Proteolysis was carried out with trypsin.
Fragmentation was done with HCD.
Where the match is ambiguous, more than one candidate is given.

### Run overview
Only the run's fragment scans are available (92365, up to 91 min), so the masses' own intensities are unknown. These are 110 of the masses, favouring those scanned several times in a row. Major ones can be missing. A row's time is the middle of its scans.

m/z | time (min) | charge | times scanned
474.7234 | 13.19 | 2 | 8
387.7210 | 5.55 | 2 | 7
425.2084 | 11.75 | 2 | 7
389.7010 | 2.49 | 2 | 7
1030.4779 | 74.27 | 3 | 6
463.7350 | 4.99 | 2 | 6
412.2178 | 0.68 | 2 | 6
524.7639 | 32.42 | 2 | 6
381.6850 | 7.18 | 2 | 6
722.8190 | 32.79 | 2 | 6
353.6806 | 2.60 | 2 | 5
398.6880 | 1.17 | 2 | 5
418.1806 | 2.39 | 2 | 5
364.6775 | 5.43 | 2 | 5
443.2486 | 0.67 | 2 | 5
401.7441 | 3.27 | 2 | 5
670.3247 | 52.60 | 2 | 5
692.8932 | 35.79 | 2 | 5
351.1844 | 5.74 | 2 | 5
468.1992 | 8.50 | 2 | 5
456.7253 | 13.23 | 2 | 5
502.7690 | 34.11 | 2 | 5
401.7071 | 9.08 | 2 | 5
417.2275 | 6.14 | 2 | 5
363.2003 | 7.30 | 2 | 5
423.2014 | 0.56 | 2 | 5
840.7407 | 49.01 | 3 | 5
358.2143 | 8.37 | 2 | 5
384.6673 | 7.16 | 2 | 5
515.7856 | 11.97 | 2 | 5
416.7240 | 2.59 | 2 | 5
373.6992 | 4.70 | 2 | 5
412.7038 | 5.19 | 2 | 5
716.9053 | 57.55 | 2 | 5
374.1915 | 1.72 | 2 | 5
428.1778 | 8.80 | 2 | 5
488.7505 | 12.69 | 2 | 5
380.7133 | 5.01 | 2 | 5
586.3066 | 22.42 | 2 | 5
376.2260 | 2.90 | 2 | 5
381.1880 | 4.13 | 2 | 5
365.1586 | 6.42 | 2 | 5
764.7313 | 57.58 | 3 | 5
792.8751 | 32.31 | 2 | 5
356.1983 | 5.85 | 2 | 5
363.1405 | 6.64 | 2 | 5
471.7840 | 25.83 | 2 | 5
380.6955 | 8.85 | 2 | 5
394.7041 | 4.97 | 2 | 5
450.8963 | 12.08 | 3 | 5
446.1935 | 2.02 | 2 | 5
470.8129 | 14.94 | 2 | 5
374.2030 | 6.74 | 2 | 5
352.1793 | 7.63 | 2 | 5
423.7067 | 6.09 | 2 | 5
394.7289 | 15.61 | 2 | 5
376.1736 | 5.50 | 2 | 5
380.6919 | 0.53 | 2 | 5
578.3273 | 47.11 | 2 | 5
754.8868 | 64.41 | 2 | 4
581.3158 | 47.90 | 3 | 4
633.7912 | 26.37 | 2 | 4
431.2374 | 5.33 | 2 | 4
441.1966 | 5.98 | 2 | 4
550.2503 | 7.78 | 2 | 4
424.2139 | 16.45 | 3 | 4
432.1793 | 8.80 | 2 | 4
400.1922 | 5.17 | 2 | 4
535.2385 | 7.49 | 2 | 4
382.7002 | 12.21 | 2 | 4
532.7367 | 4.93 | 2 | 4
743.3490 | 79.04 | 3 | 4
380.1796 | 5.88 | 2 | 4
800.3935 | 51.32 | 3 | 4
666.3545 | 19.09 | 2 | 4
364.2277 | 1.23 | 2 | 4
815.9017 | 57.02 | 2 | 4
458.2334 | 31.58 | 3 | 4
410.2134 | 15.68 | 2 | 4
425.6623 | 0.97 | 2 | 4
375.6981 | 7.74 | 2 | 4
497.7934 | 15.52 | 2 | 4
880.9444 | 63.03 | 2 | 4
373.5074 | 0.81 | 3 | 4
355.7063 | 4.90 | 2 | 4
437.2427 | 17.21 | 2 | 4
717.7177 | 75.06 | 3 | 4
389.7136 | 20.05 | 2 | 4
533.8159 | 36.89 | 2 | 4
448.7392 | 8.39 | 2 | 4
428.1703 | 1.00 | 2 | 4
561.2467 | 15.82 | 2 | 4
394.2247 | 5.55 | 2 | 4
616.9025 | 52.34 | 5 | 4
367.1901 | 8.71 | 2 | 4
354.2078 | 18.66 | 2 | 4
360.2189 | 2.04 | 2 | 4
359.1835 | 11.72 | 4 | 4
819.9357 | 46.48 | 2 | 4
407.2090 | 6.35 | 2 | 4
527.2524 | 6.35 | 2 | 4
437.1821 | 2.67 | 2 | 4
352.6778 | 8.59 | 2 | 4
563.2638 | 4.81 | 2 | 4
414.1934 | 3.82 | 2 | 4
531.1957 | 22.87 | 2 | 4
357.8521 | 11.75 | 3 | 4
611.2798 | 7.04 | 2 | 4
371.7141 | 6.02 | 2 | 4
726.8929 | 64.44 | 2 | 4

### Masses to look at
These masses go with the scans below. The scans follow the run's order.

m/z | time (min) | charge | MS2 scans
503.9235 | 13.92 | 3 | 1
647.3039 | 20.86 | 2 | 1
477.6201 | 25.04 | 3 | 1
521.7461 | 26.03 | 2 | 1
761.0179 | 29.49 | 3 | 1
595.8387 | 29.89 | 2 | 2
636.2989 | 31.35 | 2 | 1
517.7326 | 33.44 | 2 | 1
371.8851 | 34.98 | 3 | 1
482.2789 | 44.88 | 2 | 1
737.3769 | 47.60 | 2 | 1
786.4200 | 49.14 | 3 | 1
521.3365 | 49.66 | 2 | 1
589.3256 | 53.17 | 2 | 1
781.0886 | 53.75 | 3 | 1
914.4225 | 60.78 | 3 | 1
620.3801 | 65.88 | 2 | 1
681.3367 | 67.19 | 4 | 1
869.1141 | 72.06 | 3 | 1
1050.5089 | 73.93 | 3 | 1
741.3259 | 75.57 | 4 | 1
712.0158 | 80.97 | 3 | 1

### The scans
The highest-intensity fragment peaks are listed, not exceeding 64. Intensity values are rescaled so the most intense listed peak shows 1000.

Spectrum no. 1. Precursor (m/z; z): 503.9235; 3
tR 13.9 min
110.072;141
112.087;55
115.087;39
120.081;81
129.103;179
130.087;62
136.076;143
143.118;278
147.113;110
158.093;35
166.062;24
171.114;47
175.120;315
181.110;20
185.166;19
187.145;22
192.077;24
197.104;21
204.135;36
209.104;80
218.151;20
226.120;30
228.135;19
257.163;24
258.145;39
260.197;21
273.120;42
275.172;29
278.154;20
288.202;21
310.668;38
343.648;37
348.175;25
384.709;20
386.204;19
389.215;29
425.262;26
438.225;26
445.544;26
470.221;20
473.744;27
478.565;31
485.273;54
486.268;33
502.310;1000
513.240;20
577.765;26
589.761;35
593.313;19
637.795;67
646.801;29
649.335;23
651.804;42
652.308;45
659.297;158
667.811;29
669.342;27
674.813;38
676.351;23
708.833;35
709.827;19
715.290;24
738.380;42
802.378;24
Assigned peaks: 175.120 [y1 +R], 288.202 [y2 +L], 425.262 [y3 +H], 669.342 [y5 +ED], 593.313 [b5], 158.093 [y1-NH3], 652.308 [y5-NH3], 676.351 [b6-H2O], 110.072 [H immonium], 112.087 [R-NH3 immonium], 120.081 [F immonium]
Match: IRHGETFEDHLR
How sure: 85%

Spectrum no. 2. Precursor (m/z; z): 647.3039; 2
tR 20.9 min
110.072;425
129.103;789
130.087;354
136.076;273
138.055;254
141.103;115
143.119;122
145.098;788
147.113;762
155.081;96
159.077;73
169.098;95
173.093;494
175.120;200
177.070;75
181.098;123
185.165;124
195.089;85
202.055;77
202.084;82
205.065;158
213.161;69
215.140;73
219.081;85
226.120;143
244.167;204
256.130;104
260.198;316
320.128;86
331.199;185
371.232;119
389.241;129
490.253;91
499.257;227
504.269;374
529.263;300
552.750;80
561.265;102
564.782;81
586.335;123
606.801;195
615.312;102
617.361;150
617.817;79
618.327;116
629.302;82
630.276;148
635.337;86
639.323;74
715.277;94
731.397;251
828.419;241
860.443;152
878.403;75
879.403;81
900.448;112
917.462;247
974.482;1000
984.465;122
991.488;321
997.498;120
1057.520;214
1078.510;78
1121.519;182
Assigned peaks: none made
Match: unknown

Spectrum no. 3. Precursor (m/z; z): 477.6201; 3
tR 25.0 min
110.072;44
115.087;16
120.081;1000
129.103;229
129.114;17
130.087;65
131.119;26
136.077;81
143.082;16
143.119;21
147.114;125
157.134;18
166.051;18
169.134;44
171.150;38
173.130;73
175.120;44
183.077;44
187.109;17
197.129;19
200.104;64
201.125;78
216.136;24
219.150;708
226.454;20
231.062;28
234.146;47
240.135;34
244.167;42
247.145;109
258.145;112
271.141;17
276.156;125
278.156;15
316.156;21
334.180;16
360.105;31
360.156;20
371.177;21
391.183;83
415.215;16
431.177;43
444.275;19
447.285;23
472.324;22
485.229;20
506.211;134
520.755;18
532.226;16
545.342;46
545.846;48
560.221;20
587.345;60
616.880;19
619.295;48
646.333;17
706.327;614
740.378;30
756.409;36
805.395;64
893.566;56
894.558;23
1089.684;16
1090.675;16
Assigned peaks: 147.114 [y1 +K], 234.146 [y2 +S], 893.566 [y8], 447.285 [y8^2+], 1089.684 [y10 +PV], 545.342 [y10^2+], 200.104 [b2 +AQ], 271.141 [b3 +A], 129.103 [y1-H2O], 130.087 [y1-NH3], 216.136 [y2-H2O], 183.077 [b2-NH3], 129.114 [R immonium], 545.846 [y10^2+ iso1]
Match: AQAAPVPRPVPLSK
How sure: 90%

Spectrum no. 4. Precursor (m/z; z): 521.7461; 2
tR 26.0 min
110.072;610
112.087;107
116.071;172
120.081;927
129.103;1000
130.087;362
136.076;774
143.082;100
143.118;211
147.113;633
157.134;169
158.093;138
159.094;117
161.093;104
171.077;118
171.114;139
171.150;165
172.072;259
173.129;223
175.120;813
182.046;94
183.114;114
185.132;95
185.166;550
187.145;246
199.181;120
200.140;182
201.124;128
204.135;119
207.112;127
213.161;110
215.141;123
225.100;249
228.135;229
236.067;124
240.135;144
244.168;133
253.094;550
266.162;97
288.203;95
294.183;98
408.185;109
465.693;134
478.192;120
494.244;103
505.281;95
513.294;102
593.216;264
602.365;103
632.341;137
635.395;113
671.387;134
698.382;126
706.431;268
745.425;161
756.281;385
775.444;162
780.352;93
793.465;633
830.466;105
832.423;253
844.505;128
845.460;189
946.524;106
Assigned peaks: none made
Match: not identified

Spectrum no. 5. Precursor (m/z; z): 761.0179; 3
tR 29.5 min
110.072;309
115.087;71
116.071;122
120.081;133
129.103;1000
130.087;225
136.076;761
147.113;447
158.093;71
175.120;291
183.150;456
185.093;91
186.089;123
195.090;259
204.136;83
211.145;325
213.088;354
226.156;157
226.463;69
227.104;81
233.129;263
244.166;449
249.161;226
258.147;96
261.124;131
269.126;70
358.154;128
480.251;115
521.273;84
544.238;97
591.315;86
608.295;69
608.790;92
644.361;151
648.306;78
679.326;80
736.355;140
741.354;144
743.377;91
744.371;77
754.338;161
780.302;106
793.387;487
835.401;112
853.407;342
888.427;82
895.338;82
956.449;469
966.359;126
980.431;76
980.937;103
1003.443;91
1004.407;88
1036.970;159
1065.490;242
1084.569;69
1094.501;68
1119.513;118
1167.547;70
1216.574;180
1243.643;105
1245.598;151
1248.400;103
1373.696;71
Assigned peaks: 147.113 [y1 +K], 480.251 [y4 +GFE], 736.355 [y7 +GAQ], 793.387 [y8 +G], 956.449 [y9 +Y], 1119.513 [y10 +Y], 1216.574 [y11 +P], 608.790 [y11^2+], 754.338 [b6], 853.407 [b7 +V], 1065.490 [b9 +PD], 1003.443 [b18^2+], 129.103 [y1-H2O], 130.087 [y1-NH3], 258.147 [y2-H2O], 835.401 [b7-H2O], 186.089 [GGA internal], 110.072 [H immonium], 120.081 [F immonium], 136.076 [Y immonium]
Match: KHEETEVPDPYYGGAQGFEK
How sure: 99%

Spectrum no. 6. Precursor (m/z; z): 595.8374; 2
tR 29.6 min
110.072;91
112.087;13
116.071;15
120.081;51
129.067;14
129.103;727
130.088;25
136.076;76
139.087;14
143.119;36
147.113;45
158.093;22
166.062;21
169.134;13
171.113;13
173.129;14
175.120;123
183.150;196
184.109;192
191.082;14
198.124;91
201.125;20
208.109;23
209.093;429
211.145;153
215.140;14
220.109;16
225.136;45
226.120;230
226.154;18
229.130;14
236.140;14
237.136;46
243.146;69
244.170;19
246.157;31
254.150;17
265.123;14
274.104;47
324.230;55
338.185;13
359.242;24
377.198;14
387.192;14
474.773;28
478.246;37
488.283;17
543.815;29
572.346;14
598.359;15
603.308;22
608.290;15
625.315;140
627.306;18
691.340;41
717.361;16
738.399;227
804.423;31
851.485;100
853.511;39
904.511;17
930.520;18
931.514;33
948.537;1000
Assigned peaks: 175.120 [y1 +R], 246.157 [y2 +A], 377.198 [y3 +M], 478.246 [y4 +T], 625.315 [y5 +F], 738.399 [y6 +I], 851.485 [y7 +I], 948.537 [y8 +P], 474.773 [y8^2+], 243.146 [b2 +NK], 158.093 [y1-NH3], 229.130 [y2-NH3], 608.290 [y5-NH3], 930.520 [y8-H2O], 931.514 [y8-NH3], 225.136 [b2-H2O], 226.120 [b2-NH3], 183.150 [PI-CO internal], 211.145 [PI internal], 226.154 [KP internal], 324.230 [PII internal], 572.346 [PIIFT internal], 112.087 [R-NH3 immonium], 120.081 [F immonium]
Match: NKPIIFTMAR
How sure: 50%
Runners-up: NKPILFTMAR (confidence 50%)
The I/L forms fit the peaks equally well.

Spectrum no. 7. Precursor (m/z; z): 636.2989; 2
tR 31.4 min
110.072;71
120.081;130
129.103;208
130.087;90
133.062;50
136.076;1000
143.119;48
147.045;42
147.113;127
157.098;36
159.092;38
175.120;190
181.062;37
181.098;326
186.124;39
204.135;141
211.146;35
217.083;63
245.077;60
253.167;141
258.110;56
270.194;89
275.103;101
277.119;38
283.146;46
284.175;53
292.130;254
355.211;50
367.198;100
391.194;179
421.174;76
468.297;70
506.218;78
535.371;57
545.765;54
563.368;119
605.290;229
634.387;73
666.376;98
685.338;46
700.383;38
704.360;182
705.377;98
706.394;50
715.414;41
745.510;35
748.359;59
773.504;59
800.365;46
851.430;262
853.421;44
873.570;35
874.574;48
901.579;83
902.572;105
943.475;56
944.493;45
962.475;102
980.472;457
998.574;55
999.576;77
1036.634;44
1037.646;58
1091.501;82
Assigned peaks: 175.120 [y1 +R], 391.194 [y3 +SE], 506.218 [y4 +D], 605.290 [y5 +V], 704.360 [y6 +V], 851.430 [y7 +F], 980.472 [y8 +E], 292.130 [b2 +YQ], 421.174 [b3 +E], 1091.501 [y9-NH3], 545.765 [y9-H2O^2+], 275.103 [b2-NH3], 217.083 [SE internal], 258.110 [QE internal], 277.119 [EF internal], 120.081 [F immonium], 136.076 [Y immonium]
Match: YQEFVVDSER
How sure: 99%

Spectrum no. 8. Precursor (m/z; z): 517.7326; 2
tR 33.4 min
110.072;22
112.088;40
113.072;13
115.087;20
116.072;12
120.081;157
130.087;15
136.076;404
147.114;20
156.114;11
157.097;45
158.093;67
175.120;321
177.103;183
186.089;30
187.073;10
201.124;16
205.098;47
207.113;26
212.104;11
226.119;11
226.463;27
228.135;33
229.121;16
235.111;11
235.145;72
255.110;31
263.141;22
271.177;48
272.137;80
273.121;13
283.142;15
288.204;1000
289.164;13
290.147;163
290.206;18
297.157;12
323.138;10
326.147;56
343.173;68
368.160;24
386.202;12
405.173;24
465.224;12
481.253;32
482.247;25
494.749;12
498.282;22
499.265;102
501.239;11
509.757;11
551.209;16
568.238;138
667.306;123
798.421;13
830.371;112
Assigned peaks: 175.120 [y1 +R], 290.147 [y2 +D], 405.173 [y3 +D], 568.238 [y4 +Y], 667.306 [y5 +V], 830.371 [y6 +Y], 205.098 [b2 +GF], 368.160 [b3 +Y], 158.093 [y1-NH3], 272.137 [y2-H2O], 273.121 [y2-NH3], 551.209 [y4-NH3], 177.103 [a2], 235.145 [YV-CO internal], 263.141 [YV internal], 112.088 [R-NH3 immonium], 120.081 [F immonium], 136.076 [Y immonium]
Match: GFYVYDDR
How sure: 99%

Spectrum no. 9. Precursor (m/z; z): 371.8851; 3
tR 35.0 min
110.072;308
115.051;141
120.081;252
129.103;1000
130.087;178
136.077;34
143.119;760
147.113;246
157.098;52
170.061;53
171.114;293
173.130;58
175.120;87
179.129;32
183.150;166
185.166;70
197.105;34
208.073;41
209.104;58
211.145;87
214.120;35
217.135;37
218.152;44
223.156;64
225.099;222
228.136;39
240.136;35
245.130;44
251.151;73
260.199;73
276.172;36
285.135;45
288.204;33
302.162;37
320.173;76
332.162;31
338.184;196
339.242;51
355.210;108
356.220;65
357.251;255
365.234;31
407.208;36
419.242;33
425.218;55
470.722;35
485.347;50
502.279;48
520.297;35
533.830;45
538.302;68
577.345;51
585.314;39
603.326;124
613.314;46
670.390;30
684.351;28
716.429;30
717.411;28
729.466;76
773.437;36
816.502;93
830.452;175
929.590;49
Assigned peaks: 147.113 [y1 +K], 218.152 [y2 +A], 355.210 [y3 +H], 502.279 [y4 +F], 603.326 [y5 +T], 302.162 [y5^2+], 773.437 [y7 +GL], 830.452 [y8 +G], 171.114 [b2 +IG], 129.103 [y1-H2O], 130.087 [y1-NH3], 338.184 [y3-NH3], 585.314 [y5-H2O], 143.119 [a2], 115.051 [GG internal], 209.104 [HA internal], 228.136 [GLG internal], 285.135 [FH internal], 110.072 [H immonium], 120.081 [F immonium]
Match: IGLGGLTFHAK
How sure: 99%

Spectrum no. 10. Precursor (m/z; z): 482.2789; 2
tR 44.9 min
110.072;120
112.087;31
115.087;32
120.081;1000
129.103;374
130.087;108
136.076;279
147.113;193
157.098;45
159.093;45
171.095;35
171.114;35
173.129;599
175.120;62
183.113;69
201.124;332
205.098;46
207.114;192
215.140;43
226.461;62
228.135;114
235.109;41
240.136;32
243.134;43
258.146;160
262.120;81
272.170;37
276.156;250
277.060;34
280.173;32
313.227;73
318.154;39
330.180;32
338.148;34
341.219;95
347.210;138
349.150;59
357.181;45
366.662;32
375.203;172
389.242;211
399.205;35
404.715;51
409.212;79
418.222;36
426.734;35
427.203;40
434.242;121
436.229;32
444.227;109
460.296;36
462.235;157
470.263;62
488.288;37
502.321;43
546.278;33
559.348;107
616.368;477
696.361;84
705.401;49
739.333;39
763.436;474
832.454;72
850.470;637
Assigned peaks: 147.113 [y1 +K], 276.156 [y2 +E], 389.242 [y3 +I], 502.321 [y4 +L], 559.348 [y5 +G], 280.173 [y5^2+], 616.368 [y6 +G], 763.436 [y7 +F], 850.470 [y8 +S], 201.124 [b2 +IS], 462.235 [b5 +FGG], 129.103 [y1-H2O], 130.087 [y1-NH3], 258.146 [y2-H2O], 832.454 [y8-H2O], 183.113 [b2-H2O], 330.180 [b3-H2O], 444.227 [b5-H2O], 173.129 [a2], 434.242 [a5], 171.114 [GL internal], 205.098 [FG internal], 207.114 [SF-CO internal], 215.140 [IE-CO internal], 228.135 [GGL internal], 235.109 [SF internal], 243.134 [IE internal], 262.120 [FGG internal], 341.219 [GGLI internal], 349.150 [SFGG internal], 375.203 [FGGL internal], 120.081 [F immonium]
Match: ISFGGLIEK
How sure: 99%

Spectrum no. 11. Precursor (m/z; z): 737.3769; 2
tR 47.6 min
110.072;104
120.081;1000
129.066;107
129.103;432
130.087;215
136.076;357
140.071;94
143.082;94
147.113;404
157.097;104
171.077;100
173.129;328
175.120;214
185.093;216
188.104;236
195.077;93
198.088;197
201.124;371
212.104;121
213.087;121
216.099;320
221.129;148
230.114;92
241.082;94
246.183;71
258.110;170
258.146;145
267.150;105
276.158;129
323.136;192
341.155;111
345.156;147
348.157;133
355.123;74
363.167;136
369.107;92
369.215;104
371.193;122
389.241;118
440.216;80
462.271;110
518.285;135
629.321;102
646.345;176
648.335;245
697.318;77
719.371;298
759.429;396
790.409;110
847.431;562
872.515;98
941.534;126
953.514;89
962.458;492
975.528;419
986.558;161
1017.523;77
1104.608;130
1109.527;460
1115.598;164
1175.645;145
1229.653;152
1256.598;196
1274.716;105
Assigned peaks: 147.113 [y1 +K], 276.158 [y2 +E], 389.241 [y3 +I], 518.285 [y4 +E], 646.345 [y5 +Q], 759.429 [y6 +L], 872.515 [y7 +I], 986.558 [y8 +N], 1115.598 [y9 +E], 129.103 [y1-H2O], 130.087 [y1-NH3], 258.146 [y2-H2O], 629.321 [y5-NH3], 213.087 [b2-H2O], 697.318 [b6-H2O]
Match: ETQENILQEIEK
How sure: 99%
Likely also present: NTFFDGAAGELSSR, charge 2, m/z 736.34; its peaks: 175.120 [y1], 216.099 [b2], 363.167 [b3], 462.271 [y4], 648.335 [y6], 719.371 [y7], 790.409 [y8], 847.431 [y9], 962.458 [y10], 1109.527 [y11], 1256.598 [y12]

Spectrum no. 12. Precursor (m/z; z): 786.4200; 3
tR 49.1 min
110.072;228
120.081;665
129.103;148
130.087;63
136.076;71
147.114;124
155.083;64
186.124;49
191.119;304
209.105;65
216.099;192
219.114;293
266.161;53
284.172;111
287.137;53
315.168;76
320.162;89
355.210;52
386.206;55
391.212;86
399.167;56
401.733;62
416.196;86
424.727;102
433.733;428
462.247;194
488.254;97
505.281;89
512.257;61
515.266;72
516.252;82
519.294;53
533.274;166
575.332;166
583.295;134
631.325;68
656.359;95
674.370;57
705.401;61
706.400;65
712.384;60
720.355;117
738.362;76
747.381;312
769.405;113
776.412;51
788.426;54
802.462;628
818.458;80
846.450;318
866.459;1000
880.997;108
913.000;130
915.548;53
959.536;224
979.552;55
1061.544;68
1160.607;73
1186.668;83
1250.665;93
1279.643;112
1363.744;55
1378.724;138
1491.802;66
Assigned peaks: 147.114 [y1 +K], 284.172 [y2 +H], 355.210 [y3 +A], 712.384 [y6 +PM(ox)L], 769.405 [y7 +G], 866.459 [y8 +P], 433.733 [y8^2+], 979.552 [y9 +I], 1250.665 [y12 +GDV], 1363.744 [y13 +I], 913.000 [y18^2+], 219.114 [b2 +FA], 320.162 [b3 +T], 533.274 [b5 +NV], 462.247 [b9^2+], 1279.643 [b13], 1378.724 [b14 +V], 1491.802 [b15 +I], 129.103 [y1-H2O], 130.087 [y1-NH3], 266.161 [y2-H2O], 802.462 [y8-CH4SO], 401.733 [y8-CH4SO^2+], 915.548 [y9-CH4SO], 1186.668 [y12-CH4SO], 880.997 [y18-CH4SO^2+], 416.196 [b4-H2O], 515.266 [b5-H2O], 516.252 [b5-NH3], 631.325 [b13-H2O^2+], 191.119 [a2], 505.281 [a5], 155.083 [PG internal], 209.105 [HA internal], 216.099 [TN internal], 287.137 [ATN internal], 315.168 [TNV internal], 386.206 [ATNV internal], 391.212 [PGVH internal], 512.257 [PGPM(ox)L internal], 575.332 [PGVHAI internal], 583.295 [PGPM(ox)LA internal], 110.072 [H immonium], 120.081 [F immonium]
Match: FATNVPGVHAIGDVIPGPM(ox)LAHK
How sure: 99%

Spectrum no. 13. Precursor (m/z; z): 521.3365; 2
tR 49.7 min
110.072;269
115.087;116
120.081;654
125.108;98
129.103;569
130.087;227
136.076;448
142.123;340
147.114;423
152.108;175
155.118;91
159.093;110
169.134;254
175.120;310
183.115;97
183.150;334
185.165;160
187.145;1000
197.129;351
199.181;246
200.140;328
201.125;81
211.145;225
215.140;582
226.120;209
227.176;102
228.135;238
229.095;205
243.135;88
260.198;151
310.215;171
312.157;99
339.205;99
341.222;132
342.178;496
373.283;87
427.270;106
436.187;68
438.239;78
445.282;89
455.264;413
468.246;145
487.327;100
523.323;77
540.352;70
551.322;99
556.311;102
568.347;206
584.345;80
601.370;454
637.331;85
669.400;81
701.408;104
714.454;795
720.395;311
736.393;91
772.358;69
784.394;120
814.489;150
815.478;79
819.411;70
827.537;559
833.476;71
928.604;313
Assigned peaks: 147.114 [y1 +K], 260.198 [y2 +I], 373.283 [y3 +L], 487.327 [y4 +N], 601.370 [y5 +N], 714.454 [y6 +I], 827.537 [y7 +I], 215.140 [b2 +LT], 669.400 [b6], 129.103 [y1-H2O], 130.087 [y1-NH3], 584.345 [y5-NH3], 197.129 [b2-H2O], 310.215 [b3-H2O], 187.145 [a2], 341.222 [IIN internal], 342.178 [INN internal], 455.264 [IINN internal]
Match: LTIINNLIK
How sure: 99%

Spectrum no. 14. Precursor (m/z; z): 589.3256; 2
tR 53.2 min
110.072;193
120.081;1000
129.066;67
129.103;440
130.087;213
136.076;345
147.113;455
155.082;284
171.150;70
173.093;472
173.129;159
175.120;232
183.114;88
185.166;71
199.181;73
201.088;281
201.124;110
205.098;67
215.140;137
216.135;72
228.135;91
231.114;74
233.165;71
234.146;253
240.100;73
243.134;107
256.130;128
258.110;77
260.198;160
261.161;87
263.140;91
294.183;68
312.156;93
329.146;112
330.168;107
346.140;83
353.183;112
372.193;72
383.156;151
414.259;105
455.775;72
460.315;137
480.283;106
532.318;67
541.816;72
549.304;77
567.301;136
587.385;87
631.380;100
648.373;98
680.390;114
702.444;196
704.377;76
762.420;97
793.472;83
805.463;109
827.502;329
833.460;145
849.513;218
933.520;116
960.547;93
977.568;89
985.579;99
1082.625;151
Assigned peaks: 147.113 [y1 +K], 260.198 [y2 +I], 460.315 [y4 +SI], 702.444 [y6 +LE], 849.513 [y7 +F], 977.568 [y8 +Q], 201.088 [b2 +AE], 329.146 [b3 +Q], 129.103 [y1-H2O], 130.087 [y1-NH3], 960.547 [y8-NH3], 480.283 [y8-H2O^2+], 173.093 [a2], 312.156 [LES-H2O internal], 330.168 [LES internal], 120.081 [F immonium]
Match: AEQFLESIIK
How sure: 99%

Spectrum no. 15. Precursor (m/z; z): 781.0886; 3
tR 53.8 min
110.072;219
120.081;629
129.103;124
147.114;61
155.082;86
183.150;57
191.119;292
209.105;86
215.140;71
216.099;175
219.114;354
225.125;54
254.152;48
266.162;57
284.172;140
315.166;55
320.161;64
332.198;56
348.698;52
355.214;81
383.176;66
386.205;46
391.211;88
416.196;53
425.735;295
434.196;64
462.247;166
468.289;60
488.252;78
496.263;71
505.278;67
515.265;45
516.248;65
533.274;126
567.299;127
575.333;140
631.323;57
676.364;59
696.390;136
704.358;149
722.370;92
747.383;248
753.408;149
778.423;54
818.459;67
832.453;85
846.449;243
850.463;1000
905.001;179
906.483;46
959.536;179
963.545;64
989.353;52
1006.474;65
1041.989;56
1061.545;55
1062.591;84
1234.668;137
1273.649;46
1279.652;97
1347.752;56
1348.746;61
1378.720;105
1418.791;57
Against scan 12, this peptide measures about 15.99 Da lighter. Recurring here: scan 12's b3, b5, b9^2+, b13, b14, y1, y2 and y3. Shifted by that mass, divided by the ion's charge: scan 12's y6 to 696.390, y7 to 753.408, y8 to 850.463, y8^2+ to 425.735, y9 to 963.545.
Assigned peaks: 147.114 [y1 +K], 284.172 [y2 +H], 355.214 [y3 +A], 696.390 [y6 +PML], 348.698 [y6^2+], 753.408 [y7 +G], 850.463 [y8 +P], 425.735 [y8^2+], 963.545 [y9 +I], 1234.668 [y12 +GDV], 1347.752 [y13 +I], 1418.791 [y14 +A], 778.423 [y15^2+ +H], 905.001 [y18^2+ +PGV], 219.114 [b2 +FA], 320.161 [b3 +T], 533.274 [b5 +NV], 462.247 [b9^2+], 1279.652 [b13], 1378.720 [b14 +V], 129.103 [y1-H2O], 266.162 [y2-H2O], 416.196 [b4-H2O], 515.265 [b5-H2O], 516.248 [b5-NH3], 631.323 [b13-H2O^2+], 191.119 [a2], 505.278 [a5], 155.082 [PG internal], 209.105 [HA internal], 216.099 [TN internal], 254.152 [VPG internal], 315.166 [TNV internal], 383.176 [PGPM internal], 386.205 [ATNV internal], 391.211 [PGVH internal], 496.263 [PGPML internal], 567.299 [PGPMLA internal], 575.333 [PGVHAI internal], 110.072 [H immonium], 120.081 [F immonium], 1348.746 [y13 iso1]
Match: FATNVPGVHAIGDVIPGPMLAHK
How sure: 99%

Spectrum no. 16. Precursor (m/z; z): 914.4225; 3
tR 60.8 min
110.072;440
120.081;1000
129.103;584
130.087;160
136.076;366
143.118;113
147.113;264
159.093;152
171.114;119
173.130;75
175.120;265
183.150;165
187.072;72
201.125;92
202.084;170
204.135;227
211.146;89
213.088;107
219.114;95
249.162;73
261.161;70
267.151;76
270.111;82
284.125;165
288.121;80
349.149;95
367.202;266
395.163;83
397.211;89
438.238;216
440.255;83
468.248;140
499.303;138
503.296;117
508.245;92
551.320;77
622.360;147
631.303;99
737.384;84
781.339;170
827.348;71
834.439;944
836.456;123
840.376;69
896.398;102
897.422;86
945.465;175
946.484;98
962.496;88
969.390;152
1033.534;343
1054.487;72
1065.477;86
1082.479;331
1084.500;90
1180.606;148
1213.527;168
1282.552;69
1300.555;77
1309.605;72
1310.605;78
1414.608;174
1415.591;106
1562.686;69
Assigned peaks: 147.113 [y1 +K], 204.135 [y2 +G], 367.202 [y3 +Y], 438.238 [y4 +A], 551.320 [y5 +L], 622.360 [y6 +A], 737.384 [y7 +D], 834.439 [y8 +P], 962.496 [y9 +Q], 1033.534 [y10 +A], 1180.606 [y11 +F], 187.072 [b2 +GE], 288.121 [b3 +T], 969.390 [b9], 1082.479 [b10 +L], 1213.527 [b11 +M], 1300.555 [b12 +S], 1414.608 [b13 +N], 781.339 [b14^2+ +F], 129.103 [y1-H2O], 130.087 [y1-NH3], 945.465 [y9-NH3], 270.111 [b3-H2O], 1282.552 [b12-H2O], 1054.487 [a10], 173.130 [TV-CO internal], 201.125 [TV internal], 202.084 [SN internal], 213.088 [PD internal], 219.114 [FA internal], 284.125 [PDA internal], 397.211 [PDAL internal], 468.248 [PDALA internal], 110.072 [H immonium], 120.081 [F immonium], 136.076 [Y immonium]
Match: GETVSNHDELMSNFFAQPDALAYGK
How sure: 99%

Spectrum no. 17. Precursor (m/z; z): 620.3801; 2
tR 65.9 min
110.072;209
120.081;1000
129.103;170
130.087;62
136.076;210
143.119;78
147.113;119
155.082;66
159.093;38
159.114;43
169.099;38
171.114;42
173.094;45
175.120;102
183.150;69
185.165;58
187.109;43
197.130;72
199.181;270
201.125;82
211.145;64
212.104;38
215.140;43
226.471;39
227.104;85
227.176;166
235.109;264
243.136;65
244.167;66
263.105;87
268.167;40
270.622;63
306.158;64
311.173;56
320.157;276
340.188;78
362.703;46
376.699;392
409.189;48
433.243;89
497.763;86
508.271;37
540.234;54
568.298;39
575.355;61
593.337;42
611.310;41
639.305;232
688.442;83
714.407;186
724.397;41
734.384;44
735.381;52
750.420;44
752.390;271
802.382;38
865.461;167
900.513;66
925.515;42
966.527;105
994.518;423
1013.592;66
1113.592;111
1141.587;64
Assigned peaks: 147.113 [y1 +K], 714.407 [y6], 900.513 [y8 +SV], 1013.592 [y9 +I], 227.176 [b2 +LI], 129.103 [y1-H2O], 130.087 [y1-NH3], 199.181 [a2]
Match: LIISVPELLDK
How sure: 90%

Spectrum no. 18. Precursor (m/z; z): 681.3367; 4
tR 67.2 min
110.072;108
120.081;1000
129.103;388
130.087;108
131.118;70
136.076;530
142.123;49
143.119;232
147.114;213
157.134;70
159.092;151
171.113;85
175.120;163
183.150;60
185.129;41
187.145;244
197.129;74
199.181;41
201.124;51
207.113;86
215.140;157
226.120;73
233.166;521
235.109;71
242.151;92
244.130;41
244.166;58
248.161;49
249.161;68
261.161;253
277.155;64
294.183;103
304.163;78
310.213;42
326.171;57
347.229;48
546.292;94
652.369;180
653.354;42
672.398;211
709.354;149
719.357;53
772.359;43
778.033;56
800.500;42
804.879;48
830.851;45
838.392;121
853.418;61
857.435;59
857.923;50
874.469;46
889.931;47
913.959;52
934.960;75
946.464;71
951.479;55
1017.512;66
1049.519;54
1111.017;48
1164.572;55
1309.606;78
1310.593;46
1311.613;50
Assigned peaks: 147.114 [y1 +K], 248.161 [y2 +T], 347.229 [y3 +V], 672.398 [y6 +PLD], 1049.519 [y9 +DFD], 853.418 [y14^2+], 1111.017 [y19^2+], 261.161 [b2 +LF], 1017.512 [b9], 129.103 [y1-H2O], 130.087 [y1-NH3], 233.166 [a2], 326.171 [DPL internal], 110.072 [H immonium], 120.081 [F immonium]
Match: LFIQTIDADHEDKFDFDPLDVTK
How sure: 90%

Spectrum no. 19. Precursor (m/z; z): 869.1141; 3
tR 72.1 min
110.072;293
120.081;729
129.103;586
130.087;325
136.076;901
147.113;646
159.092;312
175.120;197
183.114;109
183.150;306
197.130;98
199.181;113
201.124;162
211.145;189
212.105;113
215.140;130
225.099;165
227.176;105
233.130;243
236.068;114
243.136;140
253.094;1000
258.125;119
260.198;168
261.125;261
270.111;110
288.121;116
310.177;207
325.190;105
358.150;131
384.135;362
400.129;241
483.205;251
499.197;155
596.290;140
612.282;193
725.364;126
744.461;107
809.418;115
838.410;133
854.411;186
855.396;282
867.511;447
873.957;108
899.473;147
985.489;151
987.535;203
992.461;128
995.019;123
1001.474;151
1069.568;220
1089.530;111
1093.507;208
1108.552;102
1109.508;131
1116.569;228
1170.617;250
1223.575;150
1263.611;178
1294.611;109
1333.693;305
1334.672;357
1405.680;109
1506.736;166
Assigned peaks: 147.113 [y1 +K], 260.198 [y2 +I], 744.461 [y7], 987.535 [y9 +NE], 873.957 [y16^2+], 995.019 [y18^2+ +EI], 1116.569 [y20^2+ +NE], 261.125 [b2 +YP], 1223.575 [b10], 1294.611 [b11 +A], 129.103 [y1-H2O], 130.087 [y1-NH3], 233.130 [a2], 325.190 [PLN internal], 136.076 [Y immonium]
Match: YPLNEEILNDAPNINEAATQLIK plus a sodium ion in place of a proton (+21.982 Da), site not determined
How sure: 40%

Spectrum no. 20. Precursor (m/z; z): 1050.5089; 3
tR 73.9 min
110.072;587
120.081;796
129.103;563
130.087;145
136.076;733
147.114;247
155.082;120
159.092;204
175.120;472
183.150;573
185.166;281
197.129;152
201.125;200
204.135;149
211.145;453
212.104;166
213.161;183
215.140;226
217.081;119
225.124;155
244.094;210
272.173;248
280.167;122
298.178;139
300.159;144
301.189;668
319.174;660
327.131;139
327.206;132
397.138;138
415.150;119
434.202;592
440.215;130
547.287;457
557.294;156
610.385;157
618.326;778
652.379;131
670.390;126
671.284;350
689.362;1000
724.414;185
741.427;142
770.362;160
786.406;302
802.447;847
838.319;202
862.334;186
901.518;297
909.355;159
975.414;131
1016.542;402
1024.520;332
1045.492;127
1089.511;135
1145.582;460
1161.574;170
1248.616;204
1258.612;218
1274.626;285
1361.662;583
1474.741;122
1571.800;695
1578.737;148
Assigned peaks: 175.120 [y1 +R], 319.174 [y3 +SG], 434.202 [y4 +D], 547.287 [y5 +I], 618.326 [y6 +A], 689.362 [y7 +A], 802.447 [y8 +L], 901.518 [y9 +V], 1016.542 [y10 +D], 1145.582 [y11 +E], 1274.626 [y12 +E], 1361.662 [y13 +S], 1474.741 [y14 +L], 1571.800 [y15 +P], 786.406 [y15^2+], 213.161 [b2 +LV], 327.206 [b3 +N], 557.294 [b5 +ET], 1578.737 [b15], 185.166 [a2], 183.150 [PL-CO internal], 197.129 [TL-H2O internal], 201.125 [LS internal], 211.145 [PL internal], 215.140 [TL internal], 217.081 [SE internal], 244.094 [NE internal], 280.167 [PLS-H2O internal], 298.178 [PLS internal], 300.159 [AID internal], 136.076 [Y immonium]
Match: LVNETLASDETYGNAPLSEEDVLAAIDSGR
How sure: 99%

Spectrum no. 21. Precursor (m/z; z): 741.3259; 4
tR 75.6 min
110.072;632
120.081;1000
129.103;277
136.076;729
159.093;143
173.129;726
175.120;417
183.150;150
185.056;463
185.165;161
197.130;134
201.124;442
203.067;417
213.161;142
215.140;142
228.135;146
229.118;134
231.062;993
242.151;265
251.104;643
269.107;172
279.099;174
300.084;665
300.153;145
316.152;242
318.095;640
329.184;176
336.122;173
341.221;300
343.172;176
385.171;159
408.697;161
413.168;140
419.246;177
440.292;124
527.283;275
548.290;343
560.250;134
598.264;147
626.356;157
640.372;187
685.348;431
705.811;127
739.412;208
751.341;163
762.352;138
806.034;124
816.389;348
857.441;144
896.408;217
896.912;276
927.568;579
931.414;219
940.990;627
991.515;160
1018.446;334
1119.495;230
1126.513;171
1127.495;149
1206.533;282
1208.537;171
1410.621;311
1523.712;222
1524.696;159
Assigned peaks: 175.120 [y1 +R], 419.246 [y3 +LM], 548.290 [y4 +E], 685.348 [y5 +H], 343.172 [y5^2+], 229.118 [y5^3+], 816.389 [y6 +M], 408.697 [y6^2+], 931.414 [y7 +D], 1018.446 [y8 +S], 1119.495 [y20^2+], 316.152 [SLD internal], 336.122 [DYG internal], 110.072 [H immonium], 120.081 [F immonium], 136.076 [Y immonium]
Match: DESLDYGANFAHMLGFSSSDMHELMR via the M+2 peak
How sure: 85%

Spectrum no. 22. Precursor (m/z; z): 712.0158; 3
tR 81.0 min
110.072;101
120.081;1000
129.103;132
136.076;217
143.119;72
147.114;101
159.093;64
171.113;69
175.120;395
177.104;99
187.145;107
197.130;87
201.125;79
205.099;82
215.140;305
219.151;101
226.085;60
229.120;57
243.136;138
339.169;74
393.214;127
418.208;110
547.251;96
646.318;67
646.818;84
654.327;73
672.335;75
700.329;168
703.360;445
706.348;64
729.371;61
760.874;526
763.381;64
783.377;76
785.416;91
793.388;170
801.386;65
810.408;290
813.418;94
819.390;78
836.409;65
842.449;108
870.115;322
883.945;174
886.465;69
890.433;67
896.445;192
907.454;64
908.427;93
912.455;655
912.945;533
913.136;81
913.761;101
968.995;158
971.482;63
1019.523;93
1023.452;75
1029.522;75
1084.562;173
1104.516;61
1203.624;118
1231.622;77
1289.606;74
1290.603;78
Assigned peaks: none made
Match: no reliable match

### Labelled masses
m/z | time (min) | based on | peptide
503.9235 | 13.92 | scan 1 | IRHGETFEDHLR
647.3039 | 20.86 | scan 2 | not assigned
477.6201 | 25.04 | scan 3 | AQAAPVPRPVPLSK
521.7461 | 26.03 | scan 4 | not assigned
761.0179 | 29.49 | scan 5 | KHEETEVPDPYYGGAQGFEK
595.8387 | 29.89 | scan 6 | NKPIIFTMAR (I or L uncertain)
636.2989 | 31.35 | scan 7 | YQEFVVDSER
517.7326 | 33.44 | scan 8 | GFYVYDDR
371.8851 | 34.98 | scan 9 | IGLGGLTFHAK
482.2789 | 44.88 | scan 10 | ISFGGLIEK
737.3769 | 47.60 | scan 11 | ETQENILQEIEK
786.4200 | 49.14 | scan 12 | FATNVPGVHAIGDVIPGPM(ox)LAHK
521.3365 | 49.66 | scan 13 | LTIINNLIK
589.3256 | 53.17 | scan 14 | AEQFLESIIK
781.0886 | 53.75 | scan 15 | FATNVPGVHAIGDVIPGPMLAHK
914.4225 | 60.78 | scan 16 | GETVSNHDELMSNFFAQPDALAYGK
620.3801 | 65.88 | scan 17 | LIISVPELLDK
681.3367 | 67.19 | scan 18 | LFIQTIDADHEDKFDFDPLDVTK
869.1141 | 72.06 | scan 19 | YPLNEEILNDAPNINEAATQLIK plus a sodium ion in place of a proton (+21.982 Da), site not determined (only a guess)
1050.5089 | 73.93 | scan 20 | LVNETLASDETYGNAPLSEEDVLAAIDSGR
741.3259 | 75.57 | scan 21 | DESLDYGANFAHMLGFSSSDMHELMR via the M+2 peak
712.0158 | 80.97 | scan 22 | not assigned